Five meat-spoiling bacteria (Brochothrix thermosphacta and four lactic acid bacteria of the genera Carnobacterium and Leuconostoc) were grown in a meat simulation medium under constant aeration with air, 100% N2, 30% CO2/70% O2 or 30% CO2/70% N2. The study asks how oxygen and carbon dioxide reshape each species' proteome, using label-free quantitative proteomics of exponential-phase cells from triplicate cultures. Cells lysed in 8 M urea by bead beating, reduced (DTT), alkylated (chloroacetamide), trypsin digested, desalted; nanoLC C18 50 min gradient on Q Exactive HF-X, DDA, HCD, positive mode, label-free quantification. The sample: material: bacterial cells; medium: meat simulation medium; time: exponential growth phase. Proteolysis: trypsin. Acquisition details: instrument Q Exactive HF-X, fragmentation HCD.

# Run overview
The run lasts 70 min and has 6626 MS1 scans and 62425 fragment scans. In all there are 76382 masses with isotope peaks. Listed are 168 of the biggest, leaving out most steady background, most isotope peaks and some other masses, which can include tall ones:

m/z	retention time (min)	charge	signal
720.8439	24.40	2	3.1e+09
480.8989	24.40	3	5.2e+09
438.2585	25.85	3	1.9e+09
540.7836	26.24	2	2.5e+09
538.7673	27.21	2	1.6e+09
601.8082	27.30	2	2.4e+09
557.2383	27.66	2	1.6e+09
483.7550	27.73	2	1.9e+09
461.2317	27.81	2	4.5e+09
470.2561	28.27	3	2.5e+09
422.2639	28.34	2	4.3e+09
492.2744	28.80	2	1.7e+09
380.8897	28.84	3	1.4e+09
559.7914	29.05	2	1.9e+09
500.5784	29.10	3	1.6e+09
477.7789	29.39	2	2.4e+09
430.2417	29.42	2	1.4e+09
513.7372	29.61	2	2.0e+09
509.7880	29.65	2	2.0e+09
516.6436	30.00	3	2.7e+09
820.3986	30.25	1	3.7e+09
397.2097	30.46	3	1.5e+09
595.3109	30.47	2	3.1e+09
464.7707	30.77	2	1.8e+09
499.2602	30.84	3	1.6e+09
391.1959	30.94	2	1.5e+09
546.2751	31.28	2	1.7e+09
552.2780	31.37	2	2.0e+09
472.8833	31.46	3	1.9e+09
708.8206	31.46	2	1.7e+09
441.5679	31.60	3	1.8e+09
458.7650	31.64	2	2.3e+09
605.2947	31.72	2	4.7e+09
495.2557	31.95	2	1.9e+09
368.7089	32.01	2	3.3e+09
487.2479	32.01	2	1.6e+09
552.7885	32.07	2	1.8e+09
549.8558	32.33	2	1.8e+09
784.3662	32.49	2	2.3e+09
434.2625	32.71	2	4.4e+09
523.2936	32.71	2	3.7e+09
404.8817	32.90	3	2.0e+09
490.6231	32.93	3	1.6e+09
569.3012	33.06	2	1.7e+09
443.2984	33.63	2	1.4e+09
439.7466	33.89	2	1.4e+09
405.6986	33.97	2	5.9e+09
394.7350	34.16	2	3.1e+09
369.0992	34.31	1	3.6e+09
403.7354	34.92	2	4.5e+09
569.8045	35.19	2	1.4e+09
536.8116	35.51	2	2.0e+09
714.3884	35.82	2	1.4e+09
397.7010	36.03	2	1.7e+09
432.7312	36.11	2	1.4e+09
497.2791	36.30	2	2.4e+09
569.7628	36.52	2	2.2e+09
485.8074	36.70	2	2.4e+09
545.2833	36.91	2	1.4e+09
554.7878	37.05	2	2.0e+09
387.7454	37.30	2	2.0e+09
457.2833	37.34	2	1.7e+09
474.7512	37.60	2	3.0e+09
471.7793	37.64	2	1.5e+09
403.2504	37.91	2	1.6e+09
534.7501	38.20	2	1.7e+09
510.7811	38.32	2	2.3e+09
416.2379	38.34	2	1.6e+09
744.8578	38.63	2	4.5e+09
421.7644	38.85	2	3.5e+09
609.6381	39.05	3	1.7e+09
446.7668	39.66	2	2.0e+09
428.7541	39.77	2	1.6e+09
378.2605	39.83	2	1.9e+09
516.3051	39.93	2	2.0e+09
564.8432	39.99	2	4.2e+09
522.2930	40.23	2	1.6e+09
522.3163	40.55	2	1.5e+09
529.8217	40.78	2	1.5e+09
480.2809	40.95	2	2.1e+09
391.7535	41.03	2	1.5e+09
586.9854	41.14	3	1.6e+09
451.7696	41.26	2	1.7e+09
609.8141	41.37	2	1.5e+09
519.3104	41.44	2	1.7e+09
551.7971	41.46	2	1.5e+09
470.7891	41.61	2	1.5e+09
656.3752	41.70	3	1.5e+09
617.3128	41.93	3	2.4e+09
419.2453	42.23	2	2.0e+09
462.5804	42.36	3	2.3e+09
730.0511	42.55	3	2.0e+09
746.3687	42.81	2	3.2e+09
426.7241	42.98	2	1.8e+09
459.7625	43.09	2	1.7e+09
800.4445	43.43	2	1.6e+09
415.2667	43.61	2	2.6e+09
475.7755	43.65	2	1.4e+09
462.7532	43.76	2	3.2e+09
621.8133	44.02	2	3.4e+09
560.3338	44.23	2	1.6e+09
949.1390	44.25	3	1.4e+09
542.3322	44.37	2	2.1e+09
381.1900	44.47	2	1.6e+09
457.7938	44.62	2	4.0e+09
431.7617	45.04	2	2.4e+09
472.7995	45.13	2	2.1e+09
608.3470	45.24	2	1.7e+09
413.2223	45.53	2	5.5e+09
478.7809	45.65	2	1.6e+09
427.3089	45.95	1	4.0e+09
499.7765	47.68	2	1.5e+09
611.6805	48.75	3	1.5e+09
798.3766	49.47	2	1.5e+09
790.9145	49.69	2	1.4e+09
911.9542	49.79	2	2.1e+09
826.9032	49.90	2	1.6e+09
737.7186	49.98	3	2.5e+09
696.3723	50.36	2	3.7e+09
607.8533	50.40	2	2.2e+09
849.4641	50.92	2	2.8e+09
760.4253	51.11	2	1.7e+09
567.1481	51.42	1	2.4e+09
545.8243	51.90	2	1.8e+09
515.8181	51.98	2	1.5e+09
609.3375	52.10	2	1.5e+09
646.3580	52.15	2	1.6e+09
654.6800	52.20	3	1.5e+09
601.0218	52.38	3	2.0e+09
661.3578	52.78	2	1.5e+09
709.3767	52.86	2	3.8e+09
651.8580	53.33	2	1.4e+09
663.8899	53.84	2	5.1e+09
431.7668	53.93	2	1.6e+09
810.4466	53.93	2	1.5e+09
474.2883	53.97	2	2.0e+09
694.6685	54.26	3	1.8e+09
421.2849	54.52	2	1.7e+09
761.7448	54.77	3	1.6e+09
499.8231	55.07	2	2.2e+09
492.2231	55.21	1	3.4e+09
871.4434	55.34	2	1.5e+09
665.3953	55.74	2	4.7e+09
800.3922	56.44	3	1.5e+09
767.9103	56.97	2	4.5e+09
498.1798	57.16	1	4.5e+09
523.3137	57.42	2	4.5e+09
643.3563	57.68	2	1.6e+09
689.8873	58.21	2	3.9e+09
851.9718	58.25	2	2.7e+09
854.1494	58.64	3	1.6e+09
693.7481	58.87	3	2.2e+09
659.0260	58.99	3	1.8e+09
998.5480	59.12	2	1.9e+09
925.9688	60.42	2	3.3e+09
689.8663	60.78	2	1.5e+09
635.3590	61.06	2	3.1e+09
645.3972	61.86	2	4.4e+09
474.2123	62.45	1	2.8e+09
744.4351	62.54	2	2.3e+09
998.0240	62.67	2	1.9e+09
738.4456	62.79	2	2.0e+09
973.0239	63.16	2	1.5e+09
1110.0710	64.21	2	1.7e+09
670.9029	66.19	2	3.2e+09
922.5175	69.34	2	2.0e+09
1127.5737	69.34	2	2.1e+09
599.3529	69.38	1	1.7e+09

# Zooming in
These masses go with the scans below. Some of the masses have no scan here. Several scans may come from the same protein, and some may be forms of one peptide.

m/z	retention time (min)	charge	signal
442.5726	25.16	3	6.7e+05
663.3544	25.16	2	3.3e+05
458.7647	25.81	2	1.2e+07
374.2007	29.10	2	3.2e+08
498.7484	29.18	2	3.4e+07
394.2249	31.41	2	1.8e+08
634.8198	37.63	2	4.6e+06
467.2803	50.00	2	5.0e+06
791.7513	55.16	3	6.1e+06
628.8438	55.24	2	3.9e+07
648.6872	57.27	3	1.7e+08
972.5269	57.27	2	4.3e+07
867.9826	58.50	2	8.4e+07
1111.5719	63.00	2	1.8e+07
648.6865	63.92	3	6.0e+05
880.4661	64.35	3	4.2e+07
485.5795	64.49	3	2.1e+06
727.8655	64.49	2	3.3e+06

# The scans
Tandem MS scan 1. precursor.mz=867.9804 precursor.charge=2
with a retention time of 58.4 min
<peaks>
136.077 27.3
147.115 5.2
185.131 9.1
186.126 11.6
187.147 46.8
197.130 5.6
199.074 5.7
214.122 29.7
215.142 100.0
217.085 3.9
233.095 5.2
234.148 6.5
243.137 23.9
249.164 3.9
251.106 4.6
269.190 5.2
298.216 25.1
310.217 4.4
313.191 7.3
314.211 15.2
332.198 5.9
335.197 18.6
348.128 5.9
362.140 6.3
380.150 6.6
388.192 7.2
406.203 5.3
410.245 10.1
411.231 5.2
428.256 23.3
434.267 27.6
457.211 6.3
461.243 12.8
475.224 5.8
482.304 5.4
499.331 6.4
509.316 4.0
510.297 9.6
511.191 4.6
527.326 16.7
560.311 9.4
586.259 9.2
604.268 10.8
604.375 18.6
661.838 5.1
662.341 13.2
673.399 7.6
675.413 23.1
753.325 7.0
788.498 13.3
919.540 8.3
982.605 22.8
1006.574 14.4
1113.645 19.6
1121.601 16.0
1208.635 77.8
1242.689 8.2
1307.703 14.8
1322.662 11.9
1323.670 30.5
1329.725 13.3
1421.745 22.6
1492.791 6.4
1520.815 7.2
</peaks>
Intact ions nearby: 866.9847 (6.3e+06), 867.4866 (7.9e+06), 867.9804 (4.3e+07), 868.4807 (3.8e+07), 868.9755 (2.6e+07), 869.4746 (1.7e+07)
Fragment matches:
mz,ion
147.115,y1 +K
234.148,y2 +S
335.197,y3 +T
434.267,y4 +V
604.375,y6 +GI
675.413,y7 +A
788.498,y8 +I
919.540,y9 +M
1006.574,y10 +S
1121.601,y11 +D
1208.635,y12 +S
1307.703,y13 +V
1421.745,y14 +N
1520.815,y15 +V
215.142,b2 +TL
314.211,b3 +V
428.256,b4 +N
527.326,b5 +V
197.130,b2-H2O
410.245,b4-H2O
411.231,b4-NH3
509.316,b5-H2O
510.297,b5-NH3
187.147,a2
499.331,a5
185.131,internal IA
186.126,internal VN-CO
214.122,internal VN
313.191,internal VNV
Suggested sequence: TLVNVSDSMIAGIVTSK
Posterior probability: 0.99
Apparently also in the isolation window: EIYSEMLPVLVEGQK, charge 2, m/z 867.96; its peaks: b2 243.137, y3 332.198, b3 406.203, y4 461.243, y5 560.311, y6 673.399, b6 753.325, y9 982.605, y10 1113.645, y11 1242.689, y12 1329.725, y13 1492.791

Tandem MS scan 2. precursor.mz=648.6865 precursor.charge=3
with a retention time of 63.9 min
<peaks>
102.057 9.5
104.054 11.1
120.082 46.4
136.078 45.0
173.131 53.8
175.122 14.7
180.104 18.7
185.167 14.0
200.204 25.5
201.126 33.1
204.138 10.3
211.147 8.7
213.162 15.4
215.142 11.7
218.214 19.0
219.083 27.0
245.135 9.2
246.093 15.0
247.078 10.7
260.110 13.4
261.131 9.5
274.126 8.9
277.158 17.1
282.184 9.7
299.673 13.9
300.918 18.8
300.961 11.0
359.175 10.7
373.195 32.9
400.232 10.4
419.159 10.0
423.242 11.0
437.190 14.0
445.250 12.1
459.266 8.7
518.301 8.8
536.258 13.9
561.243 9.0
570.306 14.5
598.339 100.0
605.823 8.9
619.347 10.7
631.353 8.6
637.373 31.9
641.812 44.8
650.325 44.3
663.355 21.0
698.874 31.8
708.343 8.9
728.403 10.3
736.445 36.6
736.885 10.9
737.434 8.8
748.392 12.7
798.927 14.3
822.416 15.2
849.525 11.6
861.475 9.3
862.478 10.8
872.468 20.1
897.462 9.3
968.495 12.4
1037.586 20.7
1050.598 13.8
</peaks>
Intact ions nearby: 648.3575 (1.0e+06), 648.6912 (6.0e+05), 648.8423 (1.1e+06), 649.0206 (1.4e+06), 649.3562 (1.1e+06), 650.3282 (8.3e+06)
Fragment matches:
mz,ion
204.138,y2 +GK
663.355,y14^2
698.874,y15^2 +A
798.927,y17^2 +SI
872.468,y18^2 +F
201.126,b2 +SI
619.347,b6
173.131,a2
102.057,imm E
120.082,imm F
Suggested sequence: SIFSIAGEITTHAQAAAAGK
Posterior probability: 0.90
Apparently also in the isolation window: DLHLNDIFLIETTIER, charge 3, m/z 648.02; its peaks: y1 175.122, y4 518.301, b6 708.343, y6 748.392, y7 861.475, b8 968.495

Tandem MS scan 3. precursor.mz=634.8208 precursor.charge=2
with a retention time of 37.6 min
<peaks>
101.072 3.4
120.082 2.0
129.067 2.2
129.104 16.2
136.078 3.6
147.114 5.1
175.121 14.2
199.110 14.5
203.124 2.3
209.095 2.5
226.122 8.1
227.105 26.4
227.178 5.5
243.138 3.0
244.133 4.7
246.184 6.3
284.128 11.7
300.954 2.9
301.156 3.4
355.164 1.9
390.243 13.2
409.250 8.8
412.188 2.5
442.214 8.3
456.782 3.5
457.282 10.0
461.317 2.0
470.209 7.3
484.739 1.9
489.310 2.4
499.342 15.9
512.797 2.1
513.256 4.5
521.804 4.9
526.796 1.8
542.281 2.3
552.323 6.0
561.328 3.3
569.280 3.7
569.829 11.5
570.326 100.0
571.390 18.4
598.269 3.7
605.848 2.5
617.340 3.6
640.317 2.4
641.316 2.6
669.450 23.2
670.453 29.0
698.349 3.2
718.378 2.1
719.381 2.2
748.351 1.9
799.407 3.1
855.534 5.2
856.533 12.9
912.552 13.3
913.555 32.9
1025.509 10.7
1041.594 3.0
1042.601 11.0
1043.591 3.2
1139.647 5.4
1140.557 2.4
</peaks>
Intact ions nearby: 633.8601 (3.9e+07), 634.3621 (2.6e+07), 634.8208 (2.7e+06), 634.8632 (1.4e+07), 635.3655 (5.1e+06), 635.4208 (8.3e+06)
Fragment matches:
mz,ion
147.114,y1 +K
799.407,y7
1025.509,y9 +PE
513.256,y9^2
244.133,b2 +KD
129.104,y1-H2O
226.122,b2-H2O
227.105,b2-NH3
120.082,imm F
Suggested sequence: KDPETGEFFAK
Posterior probability: 0.90
Apparently also in the isolation window: GAPEGWVAPVKR, charge 2, m/z 633.86; its peaks: b2 129.067, y1 175.121, b4 355.164, b5 412.188, y4 499.342, b6 598.269, y6 669.450, y7 855.534, y8 912.552, y9 1041.594

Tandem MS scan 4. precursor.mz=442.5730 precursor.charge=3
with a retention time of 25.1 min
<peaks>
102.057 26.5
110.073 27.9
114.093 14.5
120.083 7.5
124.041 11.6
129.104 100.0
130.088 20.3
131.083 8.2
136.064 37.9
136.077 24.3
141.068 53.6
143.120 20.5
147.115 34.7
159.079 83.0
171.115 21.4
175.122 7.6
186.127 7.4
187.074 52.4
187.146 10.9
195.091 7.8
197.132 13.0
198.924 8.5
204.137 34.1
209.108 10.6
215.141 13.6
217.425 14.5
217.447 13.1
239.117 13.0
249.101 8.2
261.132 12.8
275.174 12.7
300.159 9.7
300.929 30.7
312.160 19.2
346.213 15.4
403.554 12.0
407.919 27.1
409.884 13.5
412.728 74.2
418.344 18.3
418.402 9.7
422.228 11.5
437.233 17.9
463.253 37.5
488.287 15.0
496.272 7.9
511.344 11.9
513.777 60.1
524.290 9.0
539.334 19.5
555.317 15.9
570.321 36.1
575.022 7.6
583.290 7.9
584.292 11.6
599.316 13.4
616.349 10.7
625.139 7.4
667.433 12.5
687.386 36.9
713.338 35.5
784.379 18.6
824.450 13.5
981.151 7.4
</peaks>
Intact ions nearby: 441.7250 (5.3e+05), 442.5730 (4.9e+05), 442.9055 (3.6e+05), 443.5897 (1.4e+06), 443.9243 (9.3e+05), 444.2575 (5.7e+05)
Fragment matches:
mz,ion
147.115,y1 +K
204.137,y2 +G
275.174,y3 +A
346.213,y4 +A
488.287,y6 +AA
616.349,y7 +Q
687.386,y8 +A
824.450,y9 +H
412.728,y9^2
463.253,y10^2 +T
513.777,y11^2 +T
570.321,y12^2 +I
187.074,b2 +GE
300.159,b3 +I
129.104,y1-H2O
130.088,y1-NH3
186.127,y2-H2O
159.079,a2
187.146,internal IT-CO
197.132,internal IT-H2O
209.108,internal HA
215.141,internal IT
239.117,internal TH
102.057,imm E
110.073,imm H
Suggested sequence: GEITTHAQAAAAGK
Posterior probability: 0.99

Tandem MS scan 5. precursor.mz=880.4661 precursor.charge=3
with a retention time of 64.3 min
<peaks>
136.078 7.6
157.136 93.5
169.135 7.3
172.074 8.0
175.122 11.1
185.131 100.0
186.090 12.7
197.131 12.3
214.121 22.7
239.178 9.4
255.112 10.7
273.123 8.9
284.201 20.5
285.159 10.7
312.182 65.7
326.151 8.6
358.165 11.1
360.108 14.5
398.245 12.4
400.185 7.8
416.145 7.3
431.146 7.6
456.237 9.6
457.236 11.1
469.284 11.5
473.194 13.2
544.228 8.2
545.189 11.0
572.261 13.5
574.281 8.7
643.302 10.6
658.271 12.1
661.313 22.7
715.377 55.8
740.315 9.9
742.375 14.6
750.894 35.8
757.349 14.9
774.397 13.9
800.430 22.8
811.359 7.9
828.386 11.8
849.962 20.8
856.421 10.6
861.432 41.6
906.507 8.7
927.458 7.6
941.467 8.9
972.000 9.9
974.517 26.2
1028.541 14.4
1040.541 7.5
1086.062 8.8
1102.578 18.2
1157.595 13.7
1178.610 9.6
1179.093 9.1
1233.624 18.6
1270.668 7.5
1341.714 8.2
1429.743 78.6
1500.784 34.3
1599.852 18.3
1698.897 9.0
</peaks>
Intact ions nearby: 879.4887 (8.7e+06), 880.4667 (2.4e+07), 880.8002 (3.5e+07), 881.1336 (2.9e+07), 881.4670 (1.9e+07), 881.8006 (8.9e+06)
Fragment matches:
mz,ion
175.122,y1 +R
312.182,y2 +H
574.281,y4 +FD
661.313,y5 +S
774.397,y6 +L
861.432,y7 +S
974.517,y8 +L
1102.578,y9 +Q
1233.624,y10 +M
1429.743,y12 +PV
715.377,y12^2
1500.784,y13 +A
750.894,y13^2
1599.852,y14 +V
800.430,y14^2
849.962,y15^2 +V
906.507,y16^2 +I
1028.541,y18^2 +DE
1086.062,y19^2 +D
1178.610,y21^2 +NA
185.131,b2 +AI
284.201,b3 +V
398.245,b4 +N
469.284,b5 +A
828.386,b8 +DDE
941.467,b9 +I
1040.541,b10 +V
643.302,y5-H2O
742.375,y13-NH3^2
811.359,b8-NH3
157.136,a2
169.135,internal PV-CO
186.090,internal NA
197.131,internal PV
214.121,internal VN
285.159,internal VNA
358.165,internal DEI
360.108,internal DDE
400.185,internal VNAD
416.145,internal NADD
431.146,internal ADDE
456.237,internal PVMQ
457.236,internal DEIV
473.194,internal DDEI
Suggested sequence: AIVNADDEIVVAPVMQLSLSFDHR
Posterior probability: 0.99

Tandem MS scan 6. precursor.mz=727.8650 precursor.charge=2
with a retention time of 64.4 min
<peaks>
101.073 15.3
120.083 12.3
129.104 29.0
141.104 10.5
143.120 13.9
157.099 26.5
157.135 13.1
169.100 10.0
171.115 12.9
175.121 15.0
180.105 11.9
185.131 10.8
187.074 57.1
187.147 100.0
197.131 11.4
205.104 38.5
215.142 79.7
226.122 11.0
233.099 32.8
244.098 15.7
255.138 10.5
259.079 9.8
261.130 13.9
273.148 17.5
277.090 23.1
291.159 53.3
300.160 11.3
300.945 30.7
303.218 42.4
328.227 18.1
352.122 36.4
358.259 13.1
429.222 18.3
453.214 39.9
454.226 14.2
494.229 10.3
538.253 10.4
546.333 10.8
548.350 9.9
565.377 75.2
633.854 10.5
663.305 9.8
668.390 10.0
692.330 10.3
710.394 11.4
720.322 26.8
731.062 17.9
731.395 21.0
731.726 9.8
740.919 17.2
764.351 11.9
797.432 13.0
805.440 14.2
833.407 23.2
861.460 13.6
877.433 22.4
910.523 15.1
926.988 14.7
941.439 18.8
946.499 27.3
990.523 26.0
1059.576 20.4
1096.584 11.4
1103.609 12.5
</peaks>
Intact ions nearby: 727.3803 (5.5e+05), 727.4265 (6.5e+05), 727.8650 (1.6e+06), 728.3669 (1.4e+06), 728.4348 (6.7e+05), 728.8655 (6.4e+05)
Fragment matches:
mz,ion
352.122,y3 +M(ox)EG
215.142,b2 +TL
328.227,b3 +L
538.253,b5 +AD(al)
764.351,b7 +PE
877.433,b8 +L
990.523,b9 +L
1103.609,b10 +L
187.074,y2-H2O
197.131,b2-H2O
187.147,a2
Suggested sequence: TLLADPELLLM(ox)EG + an aluminium ion in place of three protons (+23.958 Da) (site open)
Posterior probability: 0.90

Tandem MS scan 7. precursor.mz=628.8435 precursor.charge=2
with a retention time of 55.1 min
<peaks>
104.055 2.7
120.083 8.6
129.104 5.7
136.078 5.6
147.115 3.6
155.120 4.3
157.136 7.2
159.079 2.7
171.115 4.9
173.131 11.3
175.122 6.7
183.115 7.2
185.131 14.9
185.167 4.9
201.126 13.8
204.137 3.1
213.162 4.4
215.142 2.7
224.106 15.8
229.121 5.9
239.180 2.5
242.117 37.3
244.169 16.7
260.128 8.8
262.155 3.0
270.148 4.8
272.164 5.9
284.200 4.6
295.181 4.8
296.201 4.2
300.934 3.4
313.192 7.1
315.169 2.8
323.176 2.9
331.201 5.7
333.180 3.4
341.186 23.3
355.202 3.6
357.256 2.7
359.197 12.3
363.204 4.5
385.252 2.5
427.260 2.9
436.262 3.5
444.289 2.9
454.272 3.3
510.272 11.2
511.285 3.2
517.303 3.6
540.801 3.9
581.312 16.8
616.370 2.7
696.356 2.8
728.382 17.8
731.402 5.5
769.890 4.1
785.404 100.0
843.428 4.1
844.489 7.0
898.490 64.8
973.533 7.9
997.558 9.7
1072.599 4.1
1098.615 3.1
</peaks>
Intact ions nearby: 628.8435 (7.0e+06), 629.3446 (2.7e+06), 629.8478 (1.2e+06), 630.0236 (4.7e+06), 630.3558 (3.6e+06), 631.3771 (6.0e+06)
Fragment matches:
mz,ion
175.122,y1 +R
262.155,y2 +S
363.204,y3 +T
510.272,y4 +F
581.312,y5 +A
728.382,y6 +F
785.404,y7 +G
898.490,y8 +L
997.558,y9 +V
1098.615,y10 +T
159.079,b2 +AS
260.128,b3 +T
359.197,b4 +V
540.801,y10-H2O^2
242.117,b3-H2O
341.186,b4-H2O
454.272,b5-H2O
331.201,a4
171.115,internal LG
173.131,internal TV-CO
183.115,internal TV-H2O
185.167,internal VL-CO
201.126,internal TV
213.162,internal VL
120.083,imm F
Suggested sequence: ASTVLGFAFTSR
Posterior probability: 0.99

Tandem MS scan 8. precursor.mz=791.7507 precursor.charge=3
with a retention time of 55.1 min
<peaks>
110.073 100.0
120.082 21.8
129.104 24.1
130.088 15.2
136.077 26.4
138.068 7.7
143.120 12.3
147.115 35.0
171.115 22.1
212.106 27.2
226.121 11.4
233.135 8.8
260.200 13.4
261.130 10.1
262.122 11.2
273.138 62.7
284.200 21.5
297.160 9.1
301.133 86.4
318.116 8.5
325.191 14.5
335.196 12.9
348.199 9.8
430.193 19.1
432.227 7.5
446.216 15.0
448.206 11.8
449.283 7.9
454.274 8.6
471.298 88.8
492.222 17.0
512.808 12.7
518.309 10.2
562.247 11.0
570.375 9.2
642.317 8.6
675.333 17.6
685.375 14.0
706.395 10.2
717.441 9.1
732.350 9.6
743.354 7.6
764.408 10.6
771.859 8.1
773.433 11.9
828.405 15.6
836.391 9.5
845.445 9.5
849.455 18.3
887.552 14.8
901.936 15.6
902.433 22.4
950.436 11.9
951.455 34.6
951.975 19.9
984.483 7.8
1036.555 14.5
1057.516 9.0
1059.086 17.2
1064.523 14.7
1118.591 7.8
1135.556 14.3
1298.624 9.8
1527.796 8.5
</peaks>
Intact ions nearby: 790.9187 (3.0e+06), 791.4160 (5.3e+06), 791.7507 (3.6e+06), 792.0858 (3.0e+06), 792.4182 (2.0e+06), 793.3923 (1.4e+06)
Fragment matches:
mz,ion
147.115,y1 +K
260.200,y2 +I
471.298,y4 +PN
570.375,y5 +V
717.441,y6 +F
887.552,y8 +GL
512.808,y9^2 +H
1527.796,y14
764.408,y14^2
849.455,y16^2 +GI
1036.555,y19^2 +FNI
301.133,b2 +HY
448.206,b3 +F
562.247,b4 +N
675.333,b5 +I
732.350,b6 +G
845.445,b7 +I
743.354,b13^2
771.859,b14^2 +G
828.405,b15^2 +L
901.936,b16^2 +F
129.104,y1-H2O
130.088,y1-NH3
454.274,y4-NH3
430.193,b3-H2O
273.138,a2
143.120,internal IG-CO
171.115,internal IG
212.106,internal PN
262.122,internal FN
284.200,internal IGI
325.191,internal PNI
432.227,internal FNIG
110.073,imm H
120.082,imm F
136.077,imm Y
902.433,b16^2 isotope
Suggested sequence: HYFNIGIATDTDHGLFVPNIK with an M+1 precursor
Posterior probability: 0.99

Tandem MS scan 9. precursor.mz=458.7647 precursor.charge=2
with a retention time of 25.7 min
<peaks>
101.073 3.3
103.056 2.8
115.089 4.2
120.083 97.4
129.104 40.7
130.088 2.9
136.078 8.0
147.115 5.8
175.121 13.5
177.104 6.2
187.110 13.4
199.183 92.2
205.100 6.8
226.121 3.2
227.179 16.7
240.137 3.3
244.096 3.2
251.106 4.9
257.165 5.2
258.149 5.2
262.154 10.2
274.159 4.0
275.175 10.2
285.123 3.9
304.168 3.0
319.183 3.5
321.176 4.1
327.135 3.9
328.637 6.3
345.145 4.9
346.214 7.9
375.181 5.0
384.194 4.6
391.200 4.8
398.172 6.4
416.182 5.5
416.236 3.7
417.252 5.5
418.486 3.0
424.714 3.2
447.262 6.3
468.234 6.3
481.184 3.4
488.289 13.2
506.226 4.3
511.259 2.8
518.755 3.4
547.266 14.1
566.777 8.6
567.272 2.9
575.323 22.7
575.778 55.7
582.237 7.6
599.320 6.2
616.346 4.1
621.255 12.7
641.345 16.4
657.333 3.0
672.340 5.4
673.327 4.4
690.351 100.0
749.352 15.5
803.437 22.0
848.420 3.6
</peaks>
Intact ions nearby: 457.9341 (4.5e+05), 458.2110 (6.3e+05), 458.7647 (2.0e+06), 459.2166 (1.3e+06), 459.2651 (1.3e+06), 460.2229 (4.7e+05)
Fragment matches:
mz,ion
147.115,y1 +K
275.175,y2 +Q
346.214,y3 +A
447.262,y4 +T
575.323,y6 +GA
690.351,y7 +D
803.437,y8 +I
227.179,b2 +II
129.104,y1-H2O
130.088,y1-NH3
257.165,y2-H2O
258.149,y2-NH3
672.340,y7-H2O
673.327,y7-NH3
199.183,a2
244.096,internal DGA
345.145,internal DGAT
101.073,imm Q
Suggested sequence: IIDGATAQK
Posterior probability: 0.99

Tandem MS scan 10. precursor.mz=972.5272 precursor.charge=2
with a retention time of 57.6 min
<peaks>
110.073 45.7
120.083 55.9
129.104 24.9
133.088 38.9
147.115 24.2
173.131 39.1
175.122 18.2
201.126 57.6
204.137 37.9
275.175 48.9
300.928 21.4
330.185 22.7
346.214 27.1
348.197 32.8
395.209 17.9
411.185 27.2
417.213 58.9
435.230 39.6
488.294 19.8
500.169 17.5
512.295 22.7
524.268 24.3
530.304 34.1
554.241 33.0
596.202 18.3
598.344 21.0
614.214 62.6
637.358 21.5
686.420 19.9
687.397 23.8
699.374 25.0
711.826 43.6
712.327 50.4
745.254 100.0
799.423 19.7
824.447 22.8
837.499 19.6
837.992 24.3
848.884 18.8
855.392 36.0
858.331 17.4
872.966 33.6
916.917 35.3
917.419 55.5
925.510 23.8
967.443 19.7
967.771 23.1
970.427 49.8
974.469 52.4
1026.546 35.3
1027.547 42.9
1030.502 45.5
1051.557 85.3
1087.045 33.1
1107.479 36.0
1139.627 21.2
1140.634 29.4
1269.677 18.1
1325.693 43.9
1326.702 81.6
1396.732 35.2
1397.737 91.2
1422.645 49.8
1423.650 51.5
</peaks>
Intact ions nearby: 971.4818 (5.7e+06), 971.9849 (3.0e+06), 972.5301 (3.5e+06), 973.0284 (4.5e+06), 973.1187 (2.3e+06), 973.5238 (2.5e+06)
Against scan 4, the neutral mass is about 618.34 Da heavier. The peaks in common include that scan's y1, y2, y3, y4, y6 and y9.
Fragment matches:
mz,ion
147.115,y1 +K
204.137,y2 +G
275.175,y3 +A
346.214,y4 +A
488.294,y6 +AA
824.447,y9 +HAQ
1026.546,y11 +TT
1139.627,y12 +I
1325.693,y14 +GE
1396.732,y15 +A
201.126,b2 +SI
348.197,b3 +F
435.230,b4 +S
129.104,y1-H2O
330.185,b3-H2O
530.304,b5-H2O
173.131,a2
110.073,imm H
120.083,imm F
1027.547,y11 isotope
1140.634,y12 isotope
Suggested sequence: SIFSIAGEITTHAQAAAAGK
Posterior probability: 0.99

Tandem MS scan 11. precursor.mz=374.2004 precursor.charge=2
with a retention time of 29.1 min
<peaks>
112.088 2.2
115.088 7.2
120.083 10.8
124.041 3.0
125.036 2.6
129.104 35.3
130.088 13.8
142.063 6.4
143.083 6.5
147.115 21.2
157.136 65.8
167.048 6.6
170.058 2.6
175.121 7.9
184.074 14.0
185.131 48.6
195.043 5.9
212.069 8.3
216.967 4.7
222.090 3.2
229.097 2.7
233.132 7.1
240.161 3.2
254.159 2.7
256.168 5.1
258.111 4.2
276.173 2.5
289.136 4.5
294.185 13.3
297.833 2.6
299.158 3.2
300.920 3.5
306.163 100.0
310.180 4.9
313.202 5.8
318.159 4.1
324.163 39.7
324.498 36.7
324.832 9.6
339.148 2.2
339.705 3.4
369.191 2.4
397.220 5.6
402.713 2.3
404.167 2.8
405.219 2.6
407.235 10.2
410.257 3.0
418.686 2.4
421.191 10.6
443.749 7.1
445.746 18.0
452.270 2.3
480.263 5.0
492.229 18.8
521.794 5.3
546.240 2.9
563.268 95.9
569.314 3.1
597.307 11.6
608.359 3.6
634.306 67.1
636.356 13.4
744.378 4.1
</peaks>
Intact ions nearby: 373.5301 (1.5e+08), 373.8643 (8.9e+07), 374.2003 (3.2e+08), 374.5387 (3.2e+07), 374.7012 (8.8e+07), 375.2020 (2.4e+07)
Fragment matches:
mz,ion
175.121,y1 +R
306.163,y2 +M
421.191,y3 +D
492.229,y4 +A
563.268,y5 +A
634.306,y6 +A
185.131,b2 +LA
256.168,b3 +A
289.136,y2-NH3
404.167,y3-NH3
546.240,y5-NH3
157.136,a2
115.088,internal AA-CO
143.083,internal AA
258.111,internal AAD
112.088,imm R-NH3
Suggested sequence: LAAADMR
Posterior probability: 0.99

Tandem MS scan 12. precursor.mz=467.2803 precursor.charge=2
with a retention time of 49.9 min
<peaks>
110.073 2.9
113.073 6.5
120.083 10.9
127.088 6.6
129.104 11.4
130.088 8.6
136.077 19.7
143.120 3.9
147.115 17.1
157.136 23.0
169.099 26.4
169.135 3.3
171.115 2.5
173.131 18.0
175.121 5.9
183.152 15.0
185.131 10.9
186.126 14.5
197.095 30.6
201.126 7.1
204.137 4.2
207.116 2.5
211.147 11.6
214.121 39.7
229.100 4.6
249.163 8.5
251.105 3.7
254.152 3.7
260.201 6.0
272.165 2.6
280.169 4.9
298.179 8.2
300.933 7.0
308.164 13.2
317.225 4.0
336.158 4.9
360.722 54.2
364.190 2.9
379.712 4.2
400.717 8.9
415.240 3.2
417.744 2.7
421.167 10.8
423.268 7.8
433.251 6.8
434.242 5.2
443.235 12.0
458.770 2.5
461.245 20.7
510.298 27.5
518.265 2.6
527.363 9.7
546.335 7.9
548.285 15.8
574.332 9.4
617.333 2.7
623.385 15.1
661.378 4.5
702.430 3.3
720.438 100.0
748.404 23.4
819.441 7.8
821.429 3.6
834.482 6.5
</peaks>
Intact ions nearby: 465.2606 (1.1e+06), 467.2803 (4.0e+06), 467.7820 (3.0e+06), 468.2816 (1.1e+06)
Fragment matches:
mz,ion
147.115,y1 +K
260.201,y2 +I
423.268,y3 +Y
510.298,y4 +S
623.385,y5 +L
720.438,y6 +P
360.722,y6^2
834.482,y7 +N
417.744,y7^2
214.121,b2 +VN
129.104,y1-H2O
130.088,y1-NH3
702.430,y6-H2O
197.095,b2-NH3
186.126,a2
458.770,parent-NH3^2
173.131,internal LS-CO
183.152,internal PL-CO
201.126,internal LS
211.147,internal PL
251.105,internal SY
280.169,internal PLS-H2O
298.179,internal PLS
364.190,internal LSY
461.245,internal PLSY
574.332,internal PLSYI
136.077,imm Y
Suggested sequence: VNPLSYIK
Posterior probability: 0.99

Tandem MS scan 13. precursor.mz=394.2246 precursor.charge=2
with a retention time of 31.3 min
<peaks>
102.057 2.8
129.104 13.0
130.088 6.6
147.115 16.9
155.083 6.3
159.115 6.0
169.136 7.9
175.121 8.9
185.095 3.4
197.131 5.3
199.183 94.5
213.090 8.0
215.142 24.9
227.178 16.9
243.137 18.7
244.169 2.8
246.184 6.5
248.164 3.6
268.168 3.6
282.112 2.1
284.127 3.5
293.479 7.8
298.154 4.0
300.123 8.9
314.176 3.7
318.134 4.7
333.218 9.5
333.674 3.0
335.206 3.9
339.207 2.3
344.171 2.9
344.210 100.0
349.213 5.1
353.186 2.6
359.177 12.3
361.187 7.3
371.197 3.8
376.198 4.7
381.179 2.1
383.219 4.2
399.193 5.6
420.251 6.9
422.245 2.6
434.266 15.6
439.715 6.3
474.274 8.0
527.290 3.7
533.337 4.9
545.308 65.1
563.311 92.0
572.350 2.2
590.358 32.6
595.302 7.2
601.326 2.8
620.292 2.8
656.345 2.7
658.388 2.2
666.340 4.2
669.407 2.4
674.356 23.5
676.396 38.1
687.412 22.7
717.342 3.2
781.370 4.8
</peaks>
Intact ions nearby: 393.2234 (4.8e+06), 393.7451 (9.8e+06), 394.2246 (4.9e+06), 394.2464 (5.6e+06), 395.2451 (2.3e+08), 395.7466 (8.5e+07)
Fragment matches:
mz,ion
175.121,y1 +R
361.187,y3 +GE
474.274,y4 +L
545.308,y5 +A
674.356,y6 +E
243.137,b2 +IE
314.176,b3 +A
656.345,y6-H2O
215.142,a2
371.197,internal EALG
102.057,imm E
Suggested sequence: IEALGER
Posterior probability: 0.98
Apparently also in the isolation window: VPGLATTK, charge 2, m/z 393.75; its peaks: y1 147.115, b2 197.131, y2 248.164, y3 349.213, y4 420.251, y5 533.337, y6 590.358, y7 687.412

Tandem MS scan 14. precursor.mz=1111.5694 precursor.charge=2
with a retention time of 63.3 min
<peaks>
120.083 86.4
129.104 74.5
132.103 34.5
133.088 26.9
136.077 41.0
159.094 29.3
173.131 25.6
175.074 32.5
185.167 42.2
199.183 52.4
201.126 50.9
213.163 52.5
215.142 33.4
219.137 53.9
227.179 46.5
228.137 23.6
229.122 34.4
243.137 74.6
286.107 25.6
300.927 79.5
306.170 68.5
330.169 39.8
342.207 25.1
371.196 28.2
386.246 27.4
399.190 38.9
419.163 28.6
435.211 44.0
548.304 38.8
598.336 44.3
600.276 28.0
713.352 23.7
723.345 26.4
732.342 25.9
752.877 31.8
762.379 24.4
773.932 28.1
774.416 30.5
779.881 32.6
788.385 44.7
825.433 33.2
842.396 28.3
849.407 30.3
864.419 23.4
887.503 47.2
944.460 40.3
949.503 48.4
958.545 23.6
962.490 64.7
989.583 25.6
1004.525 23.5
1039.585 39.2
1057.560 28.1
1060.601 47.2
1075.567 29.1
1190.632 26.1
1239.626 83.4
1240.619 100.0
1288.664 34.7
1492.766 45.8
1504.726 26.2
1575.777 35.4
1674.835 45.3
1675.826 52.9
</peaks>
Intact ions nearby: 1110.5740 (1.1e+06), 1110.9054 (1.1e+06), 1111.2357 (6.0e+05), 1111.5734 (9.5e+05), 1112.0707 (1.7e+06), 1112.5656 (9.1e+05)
Fragment matches:
mz,ion
132.103,y1 +I
219.137,y2 +S
306.170,y3 +S
435.211,y4 +E
548.304,y5 +I
762.379,b6
962.490,b8 +TV
1075.567,b9 +L
1504.726,b13
752.877,b13^2
1575.777,b14 +A
788.385,b14^2
1674.835,b15 +V
201.126,y2-H2O
1057.560,b9-H2O
779.881,b14-NH3^2
330.169,internal ETV
342.207,internal VIE
371.196,internal EAAV
120.083,imm F
1675.826,b15 isotope
Suggested sequence: IKEFDETVLNDEAAVIESSI
Posterior probability: 0.99

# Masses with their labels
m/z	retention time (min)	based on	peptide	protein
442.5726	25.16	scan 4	GEITTHAQAAAAGK	Dihydrolipoamide acetyltransferase component of pyruvate dehydrogenase complex (A0AAW9K7Y3)
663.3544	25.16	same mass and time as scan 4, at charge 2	GEITTHAQAAAAGK	Dihydrolipoamide acetyltransferase component of pyruvate dehydrogenase complex (A0AAW9K7Y3)
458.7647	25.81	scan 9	IIDGATAQK	Dihydrolipoamide acetyltransferase component of pyruvate dehydrogenase complex (A0AAW9K7Y3)
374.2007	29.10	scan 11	LAAADMR	Dihydrolipoamide acetyltransferase component of pyruvate dehydrogenase complex (A0AAW9K7Y3)
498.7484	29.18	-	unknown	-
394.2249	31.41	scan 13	IEALGER	L-cystine uptake protein TcyP (A0AAW9JPJ7)
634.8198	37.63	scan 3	KDPETGEFFAK	L-cystine uptake protein TcyP (A0AAW9JPJ7)
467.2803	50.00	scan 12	VNPLSYIK	L-cystine uptake protein TcyP (A0AAW9JPJ7)
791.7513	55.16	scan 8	HYFNIGIATDTDHGLFVPNIK with an M+1 precursor	Dihydrolipoamide acetyltransferase component of pyruvate dehydrogenase complex (A0AAW9K7Y3)
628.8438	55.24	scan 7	ASTVLGFAFTSR	L-cystine uptake protein TcyP (A0AAW9JPJ7)
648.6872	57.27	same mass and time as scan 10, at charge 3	SIFSIAGEITTHAQAAAAGK	Dihydrolipoamide acetyltransferase component of pyruvate dehydrogenase complex (A0AAW9K7Y3)
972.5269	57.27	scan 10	SIFSIAGEITTHAQAAAAGK	Dihydrolipoamide acetyltransferase component of pyruvate dehydrogenase complex (A0AAW9K7Y3)
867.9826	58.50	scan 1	TLVNVSDSMIAGIVTSK	L-cystine uptake protein TcyP (A0AAW9JPJ7)
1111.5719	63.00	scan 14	IKEFDETVLNDEAAVIESSI	L-cystine uptake protein TcyP (A0AAW9JPJ7)
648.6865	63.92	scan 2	SIFSIAGEITTHAQAAAAGK	Dihydrolipoamide acetyltransferase component of pyruvate dehydrogenase complex (A0AAW9K7Y3)
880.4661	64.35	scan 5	AIVNADDEIVVAPVMQLSLSFDHR	Dihydrolipoamide acetyltransferase component of pyruvate dehydrogenase complex (A0AAW9K7Y3)
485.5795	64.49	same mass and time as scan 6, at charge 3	TLLADPELLLM(ox)EG with an aluminium ion in place of three protons (+23.958 Da) (unlocalised)	Dihydrolipoamide acetyltransferase component of pyruvate dehydrogenase complex (A0AAW9K7Y3)
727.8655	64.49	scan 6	TLLADPELLLM(ox)EG + an aluminium ion in place of three protons (+23.958 Da) (site open)	Dihydrolipoamide acetyltransferase component of pyruvate dehydrogenase complex (A0AAW9K7Y3)

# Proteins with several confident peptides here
- Scans 1, 3, 7, 12, 13 and 14: 6 peptides of L-cystine uptake protein TcyP (RAK27_02330, A0AAW9JPJ7). These scans cover residues 148-154, 207-217, 287-294, 296-307, 426-442 and 444-463 of its 463 residues.
- Scans 2, 4, 5, 6, 8, 9, 10 and 11: 7 peptides of Dihydrolipoamide acetyltransferase component of pyruvate dehydrogenase complex (RAK27_16750, A0AAW9K7Y3). These scans cover residues 401-421, 427-453, 491-523 and 530-542 of its 542 residues.